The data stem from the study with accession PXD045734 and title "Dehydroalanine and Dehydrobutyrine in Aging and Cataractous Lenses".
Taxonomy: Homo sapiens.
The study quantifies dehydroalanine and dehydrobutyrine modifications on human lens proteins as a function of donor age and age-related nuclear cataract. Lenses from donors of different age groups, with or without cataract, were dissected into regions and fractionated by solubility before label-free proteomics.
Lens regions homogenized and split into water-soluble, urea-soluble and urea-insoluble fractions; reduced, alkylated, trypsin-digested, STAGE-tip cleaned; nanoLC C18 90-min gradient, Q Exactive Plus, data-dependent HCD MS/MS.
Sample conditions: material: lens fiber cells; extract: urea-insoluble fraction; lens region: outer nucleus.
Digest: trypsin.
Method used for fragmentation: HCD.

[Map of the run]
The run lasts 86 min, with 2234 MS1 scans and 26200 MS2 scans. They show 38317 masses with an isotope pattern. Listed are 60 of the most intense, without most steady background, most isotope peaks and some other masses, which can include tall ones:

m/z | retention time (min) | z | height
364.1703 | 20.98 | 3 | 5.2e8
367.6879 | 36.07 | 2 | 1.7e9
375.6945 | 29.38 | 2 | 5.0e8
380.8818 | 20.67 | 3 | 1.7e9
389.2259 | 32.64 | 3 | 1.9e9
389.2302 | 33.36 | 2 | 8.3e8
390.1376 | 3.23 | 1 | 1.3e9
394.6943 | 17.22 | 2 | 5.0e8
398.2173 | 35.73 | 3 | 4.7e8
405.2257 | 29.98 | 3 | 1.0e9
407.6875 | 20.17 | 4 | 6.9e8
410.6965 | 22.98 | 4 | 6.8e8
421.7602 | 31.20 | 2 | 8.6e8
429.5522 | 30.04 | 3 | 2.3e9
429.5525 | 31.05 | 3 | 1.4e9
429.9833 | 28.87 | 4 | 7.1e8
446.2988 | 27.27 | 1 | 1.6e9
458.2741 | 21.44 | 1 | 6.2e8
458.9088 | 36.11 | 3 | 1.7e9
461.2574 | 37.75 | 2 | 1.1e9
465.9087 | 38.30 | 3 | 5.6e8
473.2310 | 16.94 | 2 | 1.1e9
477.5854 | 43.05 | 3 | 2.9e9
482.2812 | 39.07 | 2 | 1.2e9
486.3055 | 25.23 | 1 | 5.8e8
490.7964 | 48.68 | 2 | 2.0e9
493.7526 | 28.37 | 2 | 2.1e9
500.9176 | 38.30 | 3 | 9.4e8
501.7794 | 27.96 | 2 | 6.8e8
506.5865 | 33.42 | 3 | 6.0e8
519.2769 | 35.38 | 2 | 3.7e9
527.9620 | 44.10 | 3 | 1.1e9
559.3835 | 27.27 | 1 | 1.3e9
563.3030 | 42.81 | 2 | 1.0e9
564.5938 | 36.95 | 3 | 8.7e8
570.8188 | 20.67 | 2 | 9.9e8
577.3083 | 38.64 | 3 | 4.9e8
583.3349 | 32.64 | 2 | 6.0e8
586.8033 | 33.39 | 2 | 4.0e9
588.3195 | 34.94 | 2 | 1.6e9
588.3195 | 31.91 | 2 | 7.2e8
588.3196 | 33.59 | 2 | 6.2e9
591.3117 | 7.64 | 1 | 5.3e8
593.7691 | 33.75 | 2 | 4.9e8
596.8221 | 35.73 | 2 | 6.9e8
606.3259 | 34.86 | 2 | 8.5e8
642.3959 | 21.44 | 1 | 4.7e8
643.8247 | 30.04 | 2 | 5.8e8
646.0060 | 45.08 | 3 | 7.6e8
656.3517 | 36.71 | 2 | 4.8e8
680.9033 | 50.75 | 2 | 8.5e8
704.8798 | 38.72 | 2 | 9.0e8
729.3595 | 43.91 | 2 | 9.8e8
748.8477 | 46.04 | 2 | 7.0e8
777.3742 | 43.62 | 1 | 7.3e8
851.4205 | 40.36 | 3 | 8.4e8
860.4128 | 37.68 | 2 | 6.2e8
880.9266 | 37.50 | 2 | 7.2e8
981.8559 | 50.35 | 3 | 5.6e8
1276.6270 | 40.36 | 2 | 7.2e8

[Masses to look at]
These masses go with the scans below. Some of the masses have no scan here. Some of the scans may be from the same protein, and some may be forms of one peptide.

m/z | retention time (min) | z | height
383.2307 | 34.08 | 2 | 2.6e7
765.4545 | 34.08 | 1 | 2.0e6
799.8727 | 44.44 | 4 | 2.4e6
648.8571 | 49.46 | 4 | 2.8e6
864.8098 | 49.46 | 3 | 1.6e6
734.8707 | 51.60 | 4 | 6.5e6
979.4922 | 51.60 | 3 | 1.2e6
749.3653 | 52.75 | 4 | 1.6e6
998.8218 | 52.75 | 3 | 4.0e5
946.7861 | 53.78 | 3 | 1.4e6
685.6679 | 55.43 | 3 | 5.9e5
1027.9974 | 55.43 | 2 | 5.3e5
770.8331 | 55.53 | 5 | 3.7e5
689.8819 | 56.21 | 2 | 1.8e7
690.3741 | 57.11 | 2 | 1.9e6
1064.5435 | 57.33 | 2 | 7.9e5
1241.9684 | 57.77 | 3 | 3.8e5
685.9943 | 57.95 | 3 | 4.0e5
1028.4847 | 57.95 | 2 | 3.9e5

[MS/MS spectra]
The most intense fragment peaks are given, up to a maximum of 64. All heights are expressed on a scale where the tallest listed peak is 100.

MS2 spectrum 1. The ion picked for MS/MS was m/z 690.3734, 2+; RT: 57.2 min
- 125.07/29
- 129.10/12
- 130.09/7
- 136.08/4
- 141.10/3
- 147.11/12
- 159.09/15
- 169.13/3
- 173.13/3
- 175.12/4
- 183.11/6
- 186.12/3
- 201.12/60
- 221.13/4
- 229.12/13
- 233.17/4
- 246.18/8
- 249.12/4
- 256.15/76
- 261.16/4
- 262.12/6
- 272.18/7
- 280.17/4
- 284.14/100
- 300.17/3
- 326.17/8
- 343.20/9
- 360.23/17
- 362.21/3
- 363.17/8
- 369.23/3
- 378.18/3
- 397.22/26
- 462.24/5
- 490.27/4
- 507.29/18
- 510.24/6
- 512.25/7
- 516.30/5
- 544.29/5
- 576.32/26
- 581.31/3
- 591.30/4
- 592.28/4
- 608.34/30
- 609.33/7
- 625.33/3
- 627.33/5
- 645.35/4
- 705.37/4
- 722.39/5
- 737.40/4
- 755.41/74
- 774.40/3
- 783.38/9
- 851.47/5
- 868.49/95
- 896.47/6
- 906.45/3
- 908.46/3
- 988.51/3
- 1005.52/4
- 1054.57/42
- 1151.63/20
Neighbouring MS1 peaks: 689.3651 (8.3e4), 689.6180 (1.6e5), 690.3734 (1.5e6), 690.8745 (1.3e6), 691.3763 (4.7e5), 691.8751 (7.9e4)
Interpretation: N[Deamidated]LPWLFTFNVK
Est. probability: 0.98
Protein: Band 4.1-like protein 2 (EPB41L2, O43491)
Peak labels:
129.10: y1-H2O
130.09: y1-NH3
147.11: y1
159.09: immonium W
201.12: a2
221.13: int. FT-CO
229.12: b2
233.17: int. LF-CO
246.18: y2
249.12: int. FT
256.15: int. PW-CO
261.16: int. LF
262.12: int. FN
272.18: int. WL-CO
284.14: int. PW
300.17: int. WL
326.17: b3
343.20: y3-NH3
360.23: y3
362.21: int. LFT
363.17: int. TFN
397.22: int. LPW
462.24: int. TFNV
490.27: y4-NH3
507.29: y4
510.24: int. FTFN
512.25: b4
544.29: int. PWLF
576.32: y9++
608.34: y5
625.33: b5
737.40: y6-H2O
755.41: y6
851.47: y7-NH3
868.49: y7
1054.57: y8
1151.63: y9

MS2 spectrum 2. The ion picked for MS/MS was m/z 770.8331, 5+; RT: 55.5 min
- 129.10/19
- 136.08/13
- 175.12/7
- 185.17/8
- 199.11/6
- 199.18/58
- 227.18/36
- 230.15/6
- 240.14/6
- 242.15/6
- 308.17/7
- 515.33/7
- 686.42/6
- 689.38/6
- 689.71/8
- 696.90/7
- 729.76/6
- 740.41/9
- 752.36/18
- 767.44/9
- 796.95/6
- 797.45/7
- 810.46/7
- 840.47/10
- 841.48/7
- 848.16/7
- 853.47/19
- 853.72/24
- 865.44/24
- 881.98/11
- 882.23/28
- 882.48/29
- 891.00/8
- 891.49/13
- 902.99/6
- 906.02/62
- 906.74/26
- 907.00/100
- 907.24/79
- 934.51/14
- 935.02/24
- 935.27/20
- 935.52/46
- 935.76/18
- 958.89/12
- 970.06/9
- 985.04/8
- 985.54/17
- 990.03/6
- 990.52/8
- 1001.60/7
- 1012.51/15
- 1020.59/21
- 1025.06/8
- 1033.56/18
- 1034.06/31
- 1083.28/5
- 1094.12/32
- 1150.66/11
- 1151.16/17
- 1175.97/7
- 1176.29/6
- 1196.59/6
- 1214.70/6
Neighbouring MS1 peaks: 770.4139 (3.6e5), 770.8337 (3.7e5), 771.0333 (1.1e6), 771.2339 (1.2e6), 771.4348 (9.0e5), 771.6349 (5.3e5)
Interpretation: ILVDYDEKGYLLQIFTKPVQDRPTLFLEVIQR
Est. probability: 0.90
Protein: 4-hydroxyphenylpyruvate dioxygenase (HPD, P32754)
Peak labels:
136.08: immonium Y
175.12: y1
199.18: a2
227.18: b2
515.33: y4
686.42: y11++
729.76: y18+++
906.02: y15++
958.89: y24+++
970.06: y16++
1020.59: y17++
1094.12: y18++
1150.66: y19++
1151.16: y19++ M+1
1196.59: b10
1214.70: y20++

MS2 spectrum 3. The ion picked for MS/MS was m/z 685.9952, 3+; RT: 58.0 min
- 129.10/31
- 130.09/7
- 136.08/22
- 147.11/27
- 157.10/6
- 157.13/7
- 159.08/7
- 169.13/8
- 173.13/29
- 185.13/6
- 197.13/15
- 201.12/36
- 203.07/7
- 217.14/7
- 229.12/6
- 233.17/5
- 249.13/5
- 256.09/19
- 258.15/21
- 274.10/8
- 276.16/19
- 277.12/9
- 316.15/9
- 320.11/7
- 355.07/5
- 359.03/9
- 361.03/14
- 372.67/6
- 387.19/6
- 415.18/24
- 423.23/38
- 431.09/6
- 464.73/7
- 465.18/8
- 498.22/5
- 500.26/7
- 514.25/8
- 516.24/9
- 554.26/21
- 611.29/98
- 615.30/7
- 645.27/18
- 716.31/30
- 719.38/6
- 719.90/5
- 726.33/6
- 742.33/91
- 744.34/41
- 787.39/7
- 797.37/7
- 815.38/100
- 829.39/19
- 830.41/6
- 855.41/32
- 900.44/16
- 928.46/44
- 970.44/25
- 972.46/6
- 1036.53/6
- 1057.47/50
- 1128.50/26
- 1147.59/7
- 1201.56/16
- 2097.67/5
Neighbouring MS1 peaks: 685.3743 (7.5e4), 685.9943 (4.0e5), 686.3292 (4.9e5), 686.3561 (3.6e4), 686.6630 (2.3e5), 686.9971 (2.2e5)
Interpretation: VPSTETEALASN[Deamidated]LMGMFEK
Est. probability: 0.95
Protein: Rab GDP dissociation inhibitor alpha (GDI1, P31150)
Peak labels:
129.10: y1-H2O
130.09: y1-NH3
147.11: y1
157.13: int. AL-CO
159.08: int. AS
169.13: a2
185.13: int. AL
197.13: b2
201.12: int. N[Deamidated]L-CO
203.07: int. SN[Deamidated]
229.12: int. N[Deamidated]L
249.13: int. FE-CO
256.09: int. ASN[Deamidated]-H2O
258.15: y2-H2O
274.10: int. ASN[Deamidated]
276.16: y2
277.12: int. FE
316.15: int. SN[Deamidated]L
320.11: int. MGM
387.19: int. LASN[Deamidated]
415.18: int. PSTE
423.23: y3
465.18: int. GMFE
514.25: b5
516.24: int. PSTET
554.26: y4
611.29: y5
615.30: b6
645.27: int. PSTETE
726.33: b7-H2O
742.33: y6
744.34: b7
787.39: a8
797.37: b8-H2O
815.38: b8
855.41: y7
928.46: b9
970.44: y8
1057.47: y9
1128.50: y10
1201.56: b12

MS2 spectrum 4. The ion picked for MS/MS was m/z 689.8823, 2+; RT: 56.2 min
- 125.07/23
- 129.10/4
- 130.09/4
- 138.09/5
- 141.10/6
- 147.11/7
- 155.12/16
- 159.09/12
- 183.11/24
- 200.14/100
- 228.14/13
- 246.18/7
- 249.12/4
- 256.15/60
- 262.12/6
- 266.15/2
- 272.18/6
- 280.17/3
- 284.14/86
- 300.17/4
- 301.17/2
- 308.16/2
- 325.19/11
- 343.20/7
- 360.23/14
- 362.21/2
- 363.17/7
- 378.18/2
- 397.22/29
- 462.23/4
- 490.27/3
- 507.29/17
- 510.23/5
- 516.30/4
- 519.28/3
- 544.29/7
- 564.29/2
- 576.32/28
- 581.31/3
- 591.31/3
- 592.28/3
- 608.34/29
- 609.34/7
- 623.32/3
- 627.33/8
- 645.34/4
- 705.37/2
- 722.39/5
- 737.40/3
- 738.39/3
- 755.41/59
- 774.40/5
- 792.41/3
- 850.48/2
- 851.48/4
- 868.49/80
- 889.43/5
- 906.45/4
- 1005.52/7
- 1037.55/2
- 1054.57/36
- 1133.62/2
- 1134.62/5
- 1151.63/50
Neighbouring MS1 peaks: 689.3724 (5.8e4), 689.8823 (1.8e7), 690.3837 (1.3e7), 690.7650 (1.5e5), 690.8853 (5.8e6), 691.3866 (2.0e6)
Relative to scan 1, the neutral mass is about 0.98 Da lighter. Recurring here: that scan's y3, y4, y5, y6, y7, y8, y9 and y9++. Moved by the same mass: that scan's b2 to 228.14, b3 to 325.19.
Interpretation: NLPWLFTFNVK
Est. probability: 0.99
Protein: Band 4.1-like protein 2 (EPB41L2, O43491)
Peak labels:
129.10: y1-H2O
130.09: y1-NH3
147.11: y1
159.09: immonium W
200.14: a2
228.14: b2
246.18: y2
249.12: int. FT
256.15: int. PW-CO
262.12: int. FN
272.18: int. WL-CO
284.14: int. PW
300.17: int. WL
308.16: b3-NH3
325.19: b3
343.20: y3-NH3
360.23: y3
362.21: int. LFT
363.17: int. TFN
397.22: int. LPW
462.23: int. TFNV
490.27: y4-NH3
507.29: y4
510.23: int. FTFN
519.28: y8-NH3++
544.29: int. PWLF
576.32: y9++
608.34: y5
645.34: int. PWLFT
737.40: y6-H2O
738.39: y6-NH3
755.41: y6
792.41: int. PWLFTF
850.48: y7-H2O
851.48: y7-NH3
868.49: y7
1037.55: y8-NH3
1054.57: y8
1133.62: y9-H2O
1151.63: y9

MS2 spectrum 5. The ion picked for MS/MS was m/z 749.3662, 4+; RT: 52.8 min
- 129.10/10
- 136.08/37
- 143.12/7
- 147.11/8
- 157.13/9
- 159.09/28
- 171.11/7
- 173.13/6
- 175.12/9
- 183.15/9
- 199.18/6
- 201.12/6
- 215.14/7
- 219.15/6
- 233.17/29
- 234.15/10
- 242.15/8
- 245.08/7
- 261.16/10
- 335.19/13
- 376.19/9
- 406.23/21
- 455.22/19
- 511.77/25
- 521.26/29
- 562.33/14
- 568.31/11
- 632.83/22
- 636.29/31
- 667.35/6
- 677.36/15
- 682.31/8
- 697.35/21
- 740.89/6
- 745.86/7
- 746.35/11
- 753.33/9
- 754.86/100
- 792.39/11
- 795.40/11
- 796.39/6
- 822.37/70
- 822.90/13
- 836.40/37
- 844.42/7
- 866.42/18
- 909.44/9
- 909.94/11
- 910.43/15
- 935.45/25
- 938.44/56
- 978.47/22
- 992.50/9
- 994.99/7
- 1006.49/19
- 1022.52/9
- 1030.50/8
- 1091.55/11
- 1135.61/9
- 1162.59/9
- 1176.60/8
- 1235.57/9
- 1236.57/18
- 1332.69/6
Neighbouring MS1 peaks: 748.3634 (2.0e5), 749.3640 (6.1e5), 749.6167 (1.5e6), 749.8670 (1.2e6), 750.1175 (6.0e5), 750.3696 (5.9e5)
Interpretation: RVC[Carbamidomethyl]EHLNLLEEDYFGLAIWDN[Deamidated]ATSK
Est. probability: 0.99
Protein: Protein 4.1 (EPB41, P11171)
Peak labels:
129.10: y1-H2O
136.08: immonium Y
143.12: int. GL-CO
147.11: y1
171.11: int. GL
234.15: y2
242.15: int. GLA
245.08: int. ED
335.19: y3
406.23: y4
455.22: b7++
511.77: b8++
521.26: y5
568.31: b9++
632.83: b10++
636.29: y6
682.31: b5
697.35: b11++
745.86: b12-H2O++
746.35: b12-NH3++
754.86: b12++
795.40: b6
822.37: y7
836.40: b13++
909.44: b7
909.94: b14++
910.43: b14++ M+1
935.45: y8
938.44: b15++
994.99: b16++
1006.49: y9
1022.52: b8
1030.50: b17++
1135.61: b9
1176.60: y11

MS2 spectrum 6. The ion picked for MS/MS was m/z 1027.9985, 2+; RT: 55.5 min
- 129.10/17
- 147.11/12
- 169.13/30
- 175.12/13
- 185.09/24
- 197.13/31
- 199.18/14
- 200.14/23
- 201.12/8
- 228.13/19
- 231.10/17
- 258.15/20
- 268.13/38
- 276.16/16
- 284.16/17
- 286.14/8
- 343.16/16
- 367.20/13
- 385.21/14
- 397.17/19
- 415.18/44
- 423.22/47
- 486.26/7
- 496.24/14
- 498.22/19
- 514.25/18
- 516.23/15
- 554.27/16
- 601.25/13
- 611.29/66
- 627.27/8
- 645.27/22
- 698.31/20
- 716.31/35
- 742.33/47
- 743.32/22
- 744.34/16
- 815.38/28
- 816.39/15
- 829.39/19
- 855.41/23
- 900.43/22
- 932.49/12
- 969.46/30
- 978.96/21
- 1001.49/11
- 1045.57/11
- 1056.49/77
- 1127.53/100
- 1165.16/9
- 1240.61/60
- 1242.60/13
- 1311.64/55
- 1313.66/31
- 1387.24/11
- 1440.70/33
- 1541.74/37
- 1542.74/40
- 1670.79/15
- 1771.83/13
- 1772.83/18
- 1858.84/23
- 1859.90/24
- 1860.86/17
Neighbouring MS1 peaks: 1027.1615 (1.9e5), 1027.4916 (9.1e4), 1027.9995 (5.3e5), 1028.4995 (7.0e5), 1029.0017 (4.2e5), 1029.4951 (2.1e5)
Compared with scan 3, this peptide measures about 0.98 Da lighter. Recurring here: scan 3's b8, y1, y2, y3, y4, y5, y6 and y7. Moved by the same mass: scan 3's y8 to 969.46, y9 to 1056.49, y10 to 1127.53.
Interpretation: VPSTETEALASNLMGMFEK
Est. probability: 0.99
Protein: Rab GDP dissociation inhibitor alpha (GDI1, P31150)
Peak labels:
129.10: y1-H2O
147.11: y1
169.13: a2
185.09: int. PS
197.13: b2
200.14: int. NL-CO
228.13: int. NL
231.10: int. TE
258.15: y2-H2O
268.13: int. PST-H2O
276.16: y2
284.16: b3
286.14: int. PST
367.20: b4-H2O
385.21: b4
415.18: int. PSTE
423.22: y3
496.24: b5-H2O
514.25: b5
516.23: int. PSTET
554.27: y4
611.29: y5
645.27: int. PSTETE
742.33: y6
744.34: b7
815.38: b8
855.41: y7
969.46: y8
1056.49: y9
1127.53: y10
1240.61: y11
1311.64: y12
1313.66: b13
1440.70: y13
1541.74: y14
1542.74: y14 M+1
1670.79: y15
1771.83: y16
1772.83: y16 M+1

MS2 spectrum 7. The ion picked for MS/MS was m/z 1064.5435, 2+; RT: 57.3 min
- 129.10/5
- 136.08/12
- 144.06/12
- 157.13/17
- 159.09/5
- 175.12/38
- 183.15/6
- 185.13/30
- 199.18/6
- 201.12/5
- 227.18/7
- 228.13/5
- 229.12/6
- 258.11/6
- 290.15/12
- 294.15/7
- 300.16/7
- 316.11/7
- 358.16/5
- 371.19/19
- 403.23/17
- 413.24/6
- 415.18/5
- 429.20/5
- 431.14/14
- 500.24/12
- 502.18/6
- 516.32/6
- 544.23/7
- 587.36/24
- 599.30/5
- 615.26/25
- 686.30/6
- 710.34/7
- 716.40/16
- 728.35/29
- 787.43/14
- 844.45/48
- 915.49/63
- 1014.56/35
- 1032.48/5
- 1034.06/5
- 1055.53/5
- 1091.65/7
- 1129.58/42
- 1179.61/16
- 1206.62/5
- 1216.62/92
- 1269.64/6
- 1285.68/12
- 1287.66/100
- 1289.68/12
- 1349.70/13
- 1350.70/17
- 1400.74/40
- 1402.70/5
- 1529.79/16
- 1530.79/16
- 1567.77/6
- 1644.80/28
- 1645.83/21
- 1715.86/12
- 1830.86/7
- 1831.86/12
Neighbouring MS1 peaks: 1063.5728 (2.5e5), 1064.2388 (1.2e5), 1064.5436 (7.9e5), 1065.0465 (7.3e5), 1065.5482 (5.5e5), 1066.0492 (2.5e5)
Interpretation: ALIN[Deamidated]ADELASDVAGAEALLDR
Est. probability: 0.98
Protein: Spectrin alpha chain, non-erythrocytic 1 (SPTAN1, Q13813)
Peak labels:
157.13: a2
175.12: y1
185.13: b2
199.18: int. LI-CO
201.12: int. IN[Deamidated]-CO
227.18: int. LI
228.13: int. VAG
229.12: int. IN[Deamidated]
258.11: int. GAE
290.15: y2
300.16: int. IN[Deamidated]A
316.11: int. ADE
358.16: int. DEL
403.23: y3
413.24: b4
415.18: int. IN[Deamidated]AD
431.14: int. N[Deamidated]ADE
516.32: y4
587.36: y5
599.30: b6
710.34: b7-H2O
716.40: y6
728.35: b7
787.43: y7
844.45: y8
915.49: y9
1014.56: y10
1055.53: parent-H2O++
1129.58: y11
1216.62: y12
1269.64: y13-H2O
1287.66: y13
1400.74: y14
1529.79: y15
1530.79: y15 M+1
1644.80: y16
1715.86: y17
1830.86: y18
1831.86: y18 M+1

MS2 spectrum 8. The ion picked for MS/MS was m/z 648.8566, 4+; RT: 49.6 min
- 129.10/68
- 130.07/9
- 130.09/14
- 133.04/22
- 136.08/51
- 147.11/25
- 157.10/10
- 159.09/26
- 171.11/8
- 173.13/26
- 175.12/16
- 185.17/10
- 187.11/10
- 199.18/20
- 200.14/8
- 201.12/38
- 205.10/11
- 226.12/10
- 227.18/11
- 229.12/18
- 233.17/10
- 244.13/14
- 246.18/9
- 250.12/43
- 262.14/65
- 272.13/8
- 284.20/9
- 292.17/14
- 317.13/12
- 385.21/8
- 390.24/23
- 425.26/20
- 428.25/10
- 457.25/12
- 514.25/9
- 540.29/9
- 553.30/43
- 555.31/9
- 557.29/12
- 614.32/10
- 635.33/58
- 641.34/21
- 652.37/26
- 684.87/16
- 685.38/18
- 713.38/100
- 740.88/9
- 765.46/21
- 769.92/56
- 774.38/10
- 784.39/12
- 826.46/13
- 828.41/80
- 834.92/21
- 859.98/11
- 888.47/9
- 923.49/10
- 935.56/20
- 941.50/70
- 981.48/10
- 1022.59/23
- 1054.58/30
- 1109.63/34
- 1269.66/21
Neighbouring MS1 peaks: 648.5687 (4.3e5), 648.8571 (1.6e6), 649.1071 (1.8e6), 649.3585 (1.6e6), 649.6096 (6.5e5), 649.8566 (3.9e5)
Interpretation: AKDLEGVDIILGVC[Carbamidomethyl]SSGLLVYKDK
Est. probability: 0.99
Protein: Protein 4.1 (EPB41, P11171)
Peak labels:
129.10: y1-H2O
130.09: y1-NH3
133.04: immonium C(cam)
136.08: immonium Y
147.11: y1
157.10: int. GV
171.11: int. LG
187.11: y3-NH3++
199.18: int. II-CO
200.14: b2
201.12: int. DL-CO
227.18: int. II
229.12: int. DL
244.13: y2-H2O
262.14: y2
272.13: int. GVD
284.20: int. ILG
292.17: int. YK
317.13: int. GVC[Carbamidomethyl]
385.21: int. GVDI
390.24: y3
428.25: b4
553.30: y4
555.31: y10++
557.29: b5
614.32: b6
635.33: y11++
652.37: y5
684.87: y12++
765.46: y6
769.92: y14++
826.46: y15++
828.41: b8
923.49: b9-H2O
935.56: y8
941.50: b9
1022.59: y9
1054.58: b10
1109.63: y10
1269.66: y11

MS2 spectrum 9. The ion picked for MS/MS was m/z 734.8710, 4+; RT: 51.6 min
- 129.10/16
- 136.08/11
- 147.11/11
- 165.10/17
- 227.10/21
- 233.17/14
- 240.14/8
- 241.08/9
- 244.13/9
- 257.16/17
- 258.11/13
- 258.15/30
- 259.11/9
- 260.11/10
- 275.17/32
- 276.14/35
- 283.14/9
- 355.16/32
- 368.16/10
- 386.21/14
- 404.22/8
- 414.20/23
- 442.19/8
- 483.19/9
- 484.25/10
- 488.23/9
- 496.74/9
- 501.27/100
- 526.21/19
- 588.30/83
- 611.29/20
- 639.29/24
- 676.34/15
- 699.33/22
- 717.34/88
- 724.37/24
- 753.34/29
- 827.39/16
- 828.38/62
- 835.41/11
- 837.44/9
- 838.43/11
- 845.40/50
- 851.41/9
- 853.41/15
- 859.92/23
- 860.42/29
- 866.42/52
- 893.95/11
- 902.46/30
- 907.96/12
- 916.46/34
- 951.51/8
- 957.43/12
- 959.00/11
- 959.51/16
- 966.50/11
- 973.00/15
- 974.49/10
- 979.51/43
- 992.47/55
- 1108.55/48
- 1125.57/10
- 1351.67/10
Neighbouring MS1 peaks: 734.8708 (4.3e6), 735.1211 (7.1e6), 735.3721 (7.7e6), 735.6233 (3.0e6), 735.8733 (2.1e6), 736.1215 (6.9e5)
Interpretation: VC[Carbamidomethyl]EHLNLLEKDYFGLLFQESPEQK
Est. probability: 0.99
Protein: Band 4.1-like protein 2 (EPB41L2, O43491)
Peak labels:
129.10: y1-H2O
136.08: immonium Y
147.11: y1
227.10: int. PE
244.13: int. KD
257.16: y2-H2O
258.11: int. QE
258.15: y2-NH3
260.11: b2
275.17: y2
276.14: int. FQ
355.16: int. PEQ
368.16: int. YFG
386.21: y3-H2O
404.22: y3
414.20: y7-H2O++
442.19: int. QESP
483.19: int. DYFG
484.25: y4-NH3
488.23: y8-NH3++
496.74: y8++
501.27: y4
526.21: b4
588.30: y5
639.29: b5
676.34: b11++
699.33: y6-H2O
717.34: y6
753.34: b6
827.39: y7-H2O
828.38: y7-NH3
845.40: y7
859.92: b14++
860.42: b14++ M+1
866.42: b7
916.46: b15++
951.51: a8
973.00: b16++
979.51: b8
992.47: y8
1108.55: b9
1351.67: b11

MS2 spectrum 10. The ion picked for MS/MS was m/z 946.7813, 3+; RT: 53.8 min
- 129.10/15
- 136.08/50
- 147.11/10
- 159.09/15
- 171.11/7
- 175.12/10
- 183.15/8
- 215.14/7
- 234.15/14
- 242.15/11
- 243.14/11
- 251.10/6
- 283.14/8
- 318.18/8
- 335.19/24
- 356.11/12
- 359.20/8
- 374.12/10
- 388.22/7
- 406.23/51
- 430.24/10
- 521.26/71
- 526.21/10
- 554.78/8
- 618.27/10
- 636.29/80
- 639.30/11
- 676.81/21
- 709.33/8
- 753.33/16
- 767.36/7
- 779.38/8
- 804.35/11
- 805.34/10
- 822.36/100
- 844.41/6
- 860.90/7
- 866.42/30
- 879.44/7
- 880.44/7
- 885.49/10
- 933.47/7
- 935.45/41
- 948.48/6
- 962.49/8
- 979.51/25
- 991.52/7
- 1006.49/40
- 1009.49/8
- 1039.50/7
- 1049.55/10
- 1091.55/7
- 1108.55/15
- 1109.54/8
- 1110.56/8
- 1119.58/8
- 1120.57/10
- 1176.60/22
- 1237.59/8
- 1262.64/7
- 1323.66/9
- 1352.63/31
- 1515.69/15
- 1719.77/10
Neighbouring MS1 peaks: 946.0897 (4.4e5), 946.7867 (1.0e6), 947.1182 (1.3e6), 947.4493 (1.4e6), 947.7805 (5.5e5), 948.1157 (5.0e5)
Compared with scan 5, the neutral mass is about 156.11 Da lighter. Recurring here: scan 5's y3, y4, y5, y6, y7, y8, y9 and y11. Shifted by that mass, divided by the ion's charge: that scan's b6 to 639.30 (b5 here), b7 to 753.33 (b6 here), b8 to 866.42 (b7 here), b9 to 979.51 (b8 here), b10++ to 554.78 (b9++ here).
Interpretation: VC[Carbamidomethyl]EHLNLLEEDYFGLAIWDN[Deamidated]ATSK
Est. probability: 0.99
Protein: Protein 4.1 (EPB41, P11171)
Peak labels:
129.10: y1-H2O
136.08: immonium Y
147.11: y1
159.09: y3-H2O++
171.11: int. GL
215.14: int. LE-CO
234.15: y2
242.15: int. GLA
243.14: int. LE
318.18: int. FGL
335.19: y3
356.11: int. EED-H2O
374.12: int. EED
388.22: y4-H2O
406.23: y4
521.26: y5
526.21: b4
554.78: b9++
618.27: y6-H2O
636.29: y6
639.30: b5
676.81: b11++
753.33: b6
804.35: y7-H2O
805.34: y7-NH3
822.36: y7
866.42: b7
935.45: y8
962.49: b8-NH3
979.51: b8
1006.49: y9
1108.55: b9
1119.58: y10
1176.60: y11
1237.59: b10
1323.66: y12
1352.63: b11
1515.69: b12
1719.77: b14

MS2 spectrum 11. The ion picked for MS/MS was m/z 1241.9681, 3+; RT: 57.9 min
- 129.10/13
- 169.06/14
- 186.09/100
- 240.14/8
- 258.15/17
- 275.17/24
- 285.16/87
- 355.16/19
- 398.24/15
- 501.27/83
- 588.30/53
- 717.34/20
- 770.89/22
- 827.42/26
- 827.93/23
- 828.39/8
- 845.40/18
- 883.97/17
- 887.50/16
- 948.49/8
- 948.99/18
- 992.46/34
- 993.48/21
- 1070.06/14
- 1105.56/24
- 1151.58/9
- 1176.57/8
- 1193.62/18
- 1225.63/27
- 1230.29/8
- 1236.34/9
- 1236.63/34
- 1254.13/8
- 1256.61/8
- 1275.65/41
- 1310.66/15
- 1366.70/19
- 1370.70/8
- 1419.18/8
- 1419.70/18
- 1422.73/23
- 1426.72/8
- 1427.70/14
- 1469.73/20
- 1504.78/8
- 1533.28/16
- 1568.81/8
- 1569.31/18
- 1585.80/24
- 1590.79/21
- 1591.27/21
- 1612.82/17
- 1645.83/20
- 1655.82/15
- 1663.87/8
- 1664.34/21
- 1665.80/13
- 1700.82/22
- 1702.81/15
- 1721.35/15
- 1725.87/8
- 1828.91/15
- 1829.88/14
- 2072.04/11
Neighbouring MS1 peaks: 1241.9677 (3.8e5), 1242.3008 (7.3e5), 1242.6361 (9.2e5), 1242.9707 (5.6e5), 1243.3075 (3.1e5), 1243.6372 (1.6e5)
Against scan 9, the neutral mass is about 787.43 Da heavier. The peaks in common include that scan's y2, y4, y5, y6, y7 and y8. Shifted by that mass, divided by the ion's charge: scan 9's b5 to 1426.72 (b12 here), b11++ to 1070.06 (b18++ here), b16++ to 1366.70 (b23++ here).
Interpretation: GQVLFDKVC[Carbamidomethyl]EHLNLLEKDYFGLLFQESPEQK
Est. probability: 0.99
Protein: Band 4.1-like protein 2 (EPB41L2, O43491)
Peak labels:
129.10: y1-H2O
169.06: b2-NH3
186.09: b2
258.15: y2-NH3
275.17: y2
285.16: b3
355.16: int. PEQ
398.24: b4
501.27: y4
588.30: y5
717.34: y6
770.89: b13++
827.42: b14++
845.40: y7
883.97: b15++
887.50: b8
948.49: b16++
948.99: b16++ M+1
992.46: y8
1070.06: b18++
1105.56: y9
1151.58: b19++
1176.57: b10
1275.65: y11
1366.70: b23++
1419.18: y23++
1422.73: y12
1426.72: b12
1568.81: b26++
1569.31: b26++ M+1
1585.80: y13
1700.82: y14
1828.91: y15

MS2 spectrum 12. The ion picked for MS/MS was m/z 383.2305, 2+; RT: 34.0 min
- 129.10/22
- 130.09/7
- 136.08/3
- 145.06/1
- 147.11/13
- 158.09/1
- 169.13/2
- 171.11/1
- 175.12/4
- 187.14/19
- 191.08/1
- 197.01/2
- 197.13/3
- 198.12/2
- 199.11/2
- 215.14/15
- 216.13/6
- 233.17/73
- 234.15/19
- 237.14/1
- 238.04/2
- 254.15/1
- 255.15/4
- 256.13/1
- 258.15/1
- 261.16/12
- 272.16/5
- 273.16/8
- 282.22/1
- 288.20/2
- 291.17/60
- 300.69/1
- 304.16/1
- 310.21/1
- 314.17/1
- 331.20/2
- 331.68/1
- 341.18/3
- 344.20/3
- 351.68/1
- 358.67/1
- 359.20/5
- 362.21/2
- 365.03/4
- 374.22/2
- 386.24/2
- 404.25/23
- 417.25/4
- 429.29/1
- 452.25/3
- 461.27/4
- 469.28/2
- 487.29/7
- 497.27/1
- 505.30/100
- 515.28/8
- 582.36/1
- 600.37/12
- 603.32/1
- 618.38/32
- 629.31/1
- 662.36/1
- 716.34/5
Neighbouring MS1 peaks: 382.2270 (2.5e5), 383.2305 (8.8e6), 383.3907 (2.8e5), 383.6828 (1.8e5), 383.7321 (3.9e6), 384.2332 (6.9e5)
Interpretation: FLTLGSK
Est. probability: 0.99
Protein: Band 4.1-like protein 2 (EPB41L2, O43491) (or a close relative)
Peak labels:
129.10: y1-H2O
130.09: y1-NH3
145.06: int. GS
147.11: y1
171.11: int. LG
187.14: int. LT-CO
197.13: int. LT-H2O
215.14: int. LT
216.13: y2-H2O
233.17: a2
234.15: y2
254.15: int. TLG-H2O
258.15: int. LGS
261.16: b2
272.16: int. TLG
273.16: y3-H2O
291.17: y3
300.69: y6-H2O++
344.20: b3-H2O
359.20: int. TLGS
362.21: b3
374.22: parent-H2O++
386.24: y4-H2O
404.25: y4
487.29: y5-H2O
505.30: y5
600.37: y6-H2O
618.38: y6

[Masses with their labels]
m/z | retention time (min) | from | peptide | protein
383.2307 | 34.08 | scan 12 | FLTLGSK | EPB41L2 (or a close relative)
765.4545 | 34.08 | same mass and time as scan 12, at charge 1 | FLTLGSK | EPB41L2 (or a close relative)
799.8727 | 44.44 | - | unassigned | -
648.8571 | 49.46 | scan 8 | AKDLEGVDIILGVC[Carbamidomethyl]SSGLLVYKDK | EPB41
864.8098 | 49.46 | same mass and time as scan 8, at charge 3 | AKDLEGVDIILGVC[Carbamidomethyl]SSGLLVYKDK | EPB41
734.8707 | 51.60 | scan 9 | VC[Carbamidomethyl]EHLNLLEKDYFGLLFQESPEQK | EPB41L2
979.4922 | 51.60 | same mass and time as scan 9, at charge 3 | VC[Carbamidomethyl]EHLNLLEKDYFGLLFQESPEQK | EPB41L2
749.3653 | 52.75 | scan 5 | RVC[Carbamidomethyl]EHLNLLEEDYFGLAIWDN[Deamidated]ATSK | EPB41
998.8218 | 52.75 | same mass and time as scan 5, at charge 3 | RVC[Carbamidomethyl]EHLNLLEEDYFGLAIWDN[Deamidated]ATSK | EPB41
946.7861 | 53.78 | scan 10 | VC[Carbamidomethyl]EHLNLLEEDYFGLAIWDN[Deamidated]ATSK | EPB41
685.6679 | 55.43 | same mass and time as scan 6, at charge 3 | VPSTETEALASNLMGMFEK | GDI1
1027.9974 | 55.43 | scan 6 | VPSTETEALASNLMGMFEK | GDI1
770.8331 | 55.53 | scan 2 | ILVDYDEKGYLLQIFTKPVQDRPTLFLEVIQR | HPD
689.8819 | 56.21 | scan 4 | NLPWLFTFNVK | EPB41L2
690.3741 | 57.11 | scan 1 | N[Deamidated]LPWLFTFNVK | EPB41L2
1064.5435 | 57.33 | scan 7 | ALIN[Deamidated]ADELASDVAGAEALLDR | SPTAN1
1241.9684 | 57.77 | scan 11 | GQVLFDKVC[Carbamidomethyl]EHLNLLEKDYFGLLFQESPEQK | EPB41L2
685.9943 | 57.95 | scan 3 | VPSTETEALASN[Deamidated]LMGMFEK | GDI1
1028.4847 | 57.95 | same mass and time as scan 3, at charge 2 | VPSTETEALASN[Deamidated]LMGMFEK | GDI1

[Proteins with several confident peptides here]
- Scans 1, 4, 9, 11 and 12: 4 peptides of Band 4.1-like protein 2 (EPB41L2, O43491). These scans cover residues 240-270, 285-295 and 508-514 of its 1005 residues. 1 of the peptides could also come from a close relative.
- Scans 5, 8 and 10: 3 peptides of Protein 4.1 (EPB41, P11171). These scans cover residues 238-262 and 403-426 of its 864 residues.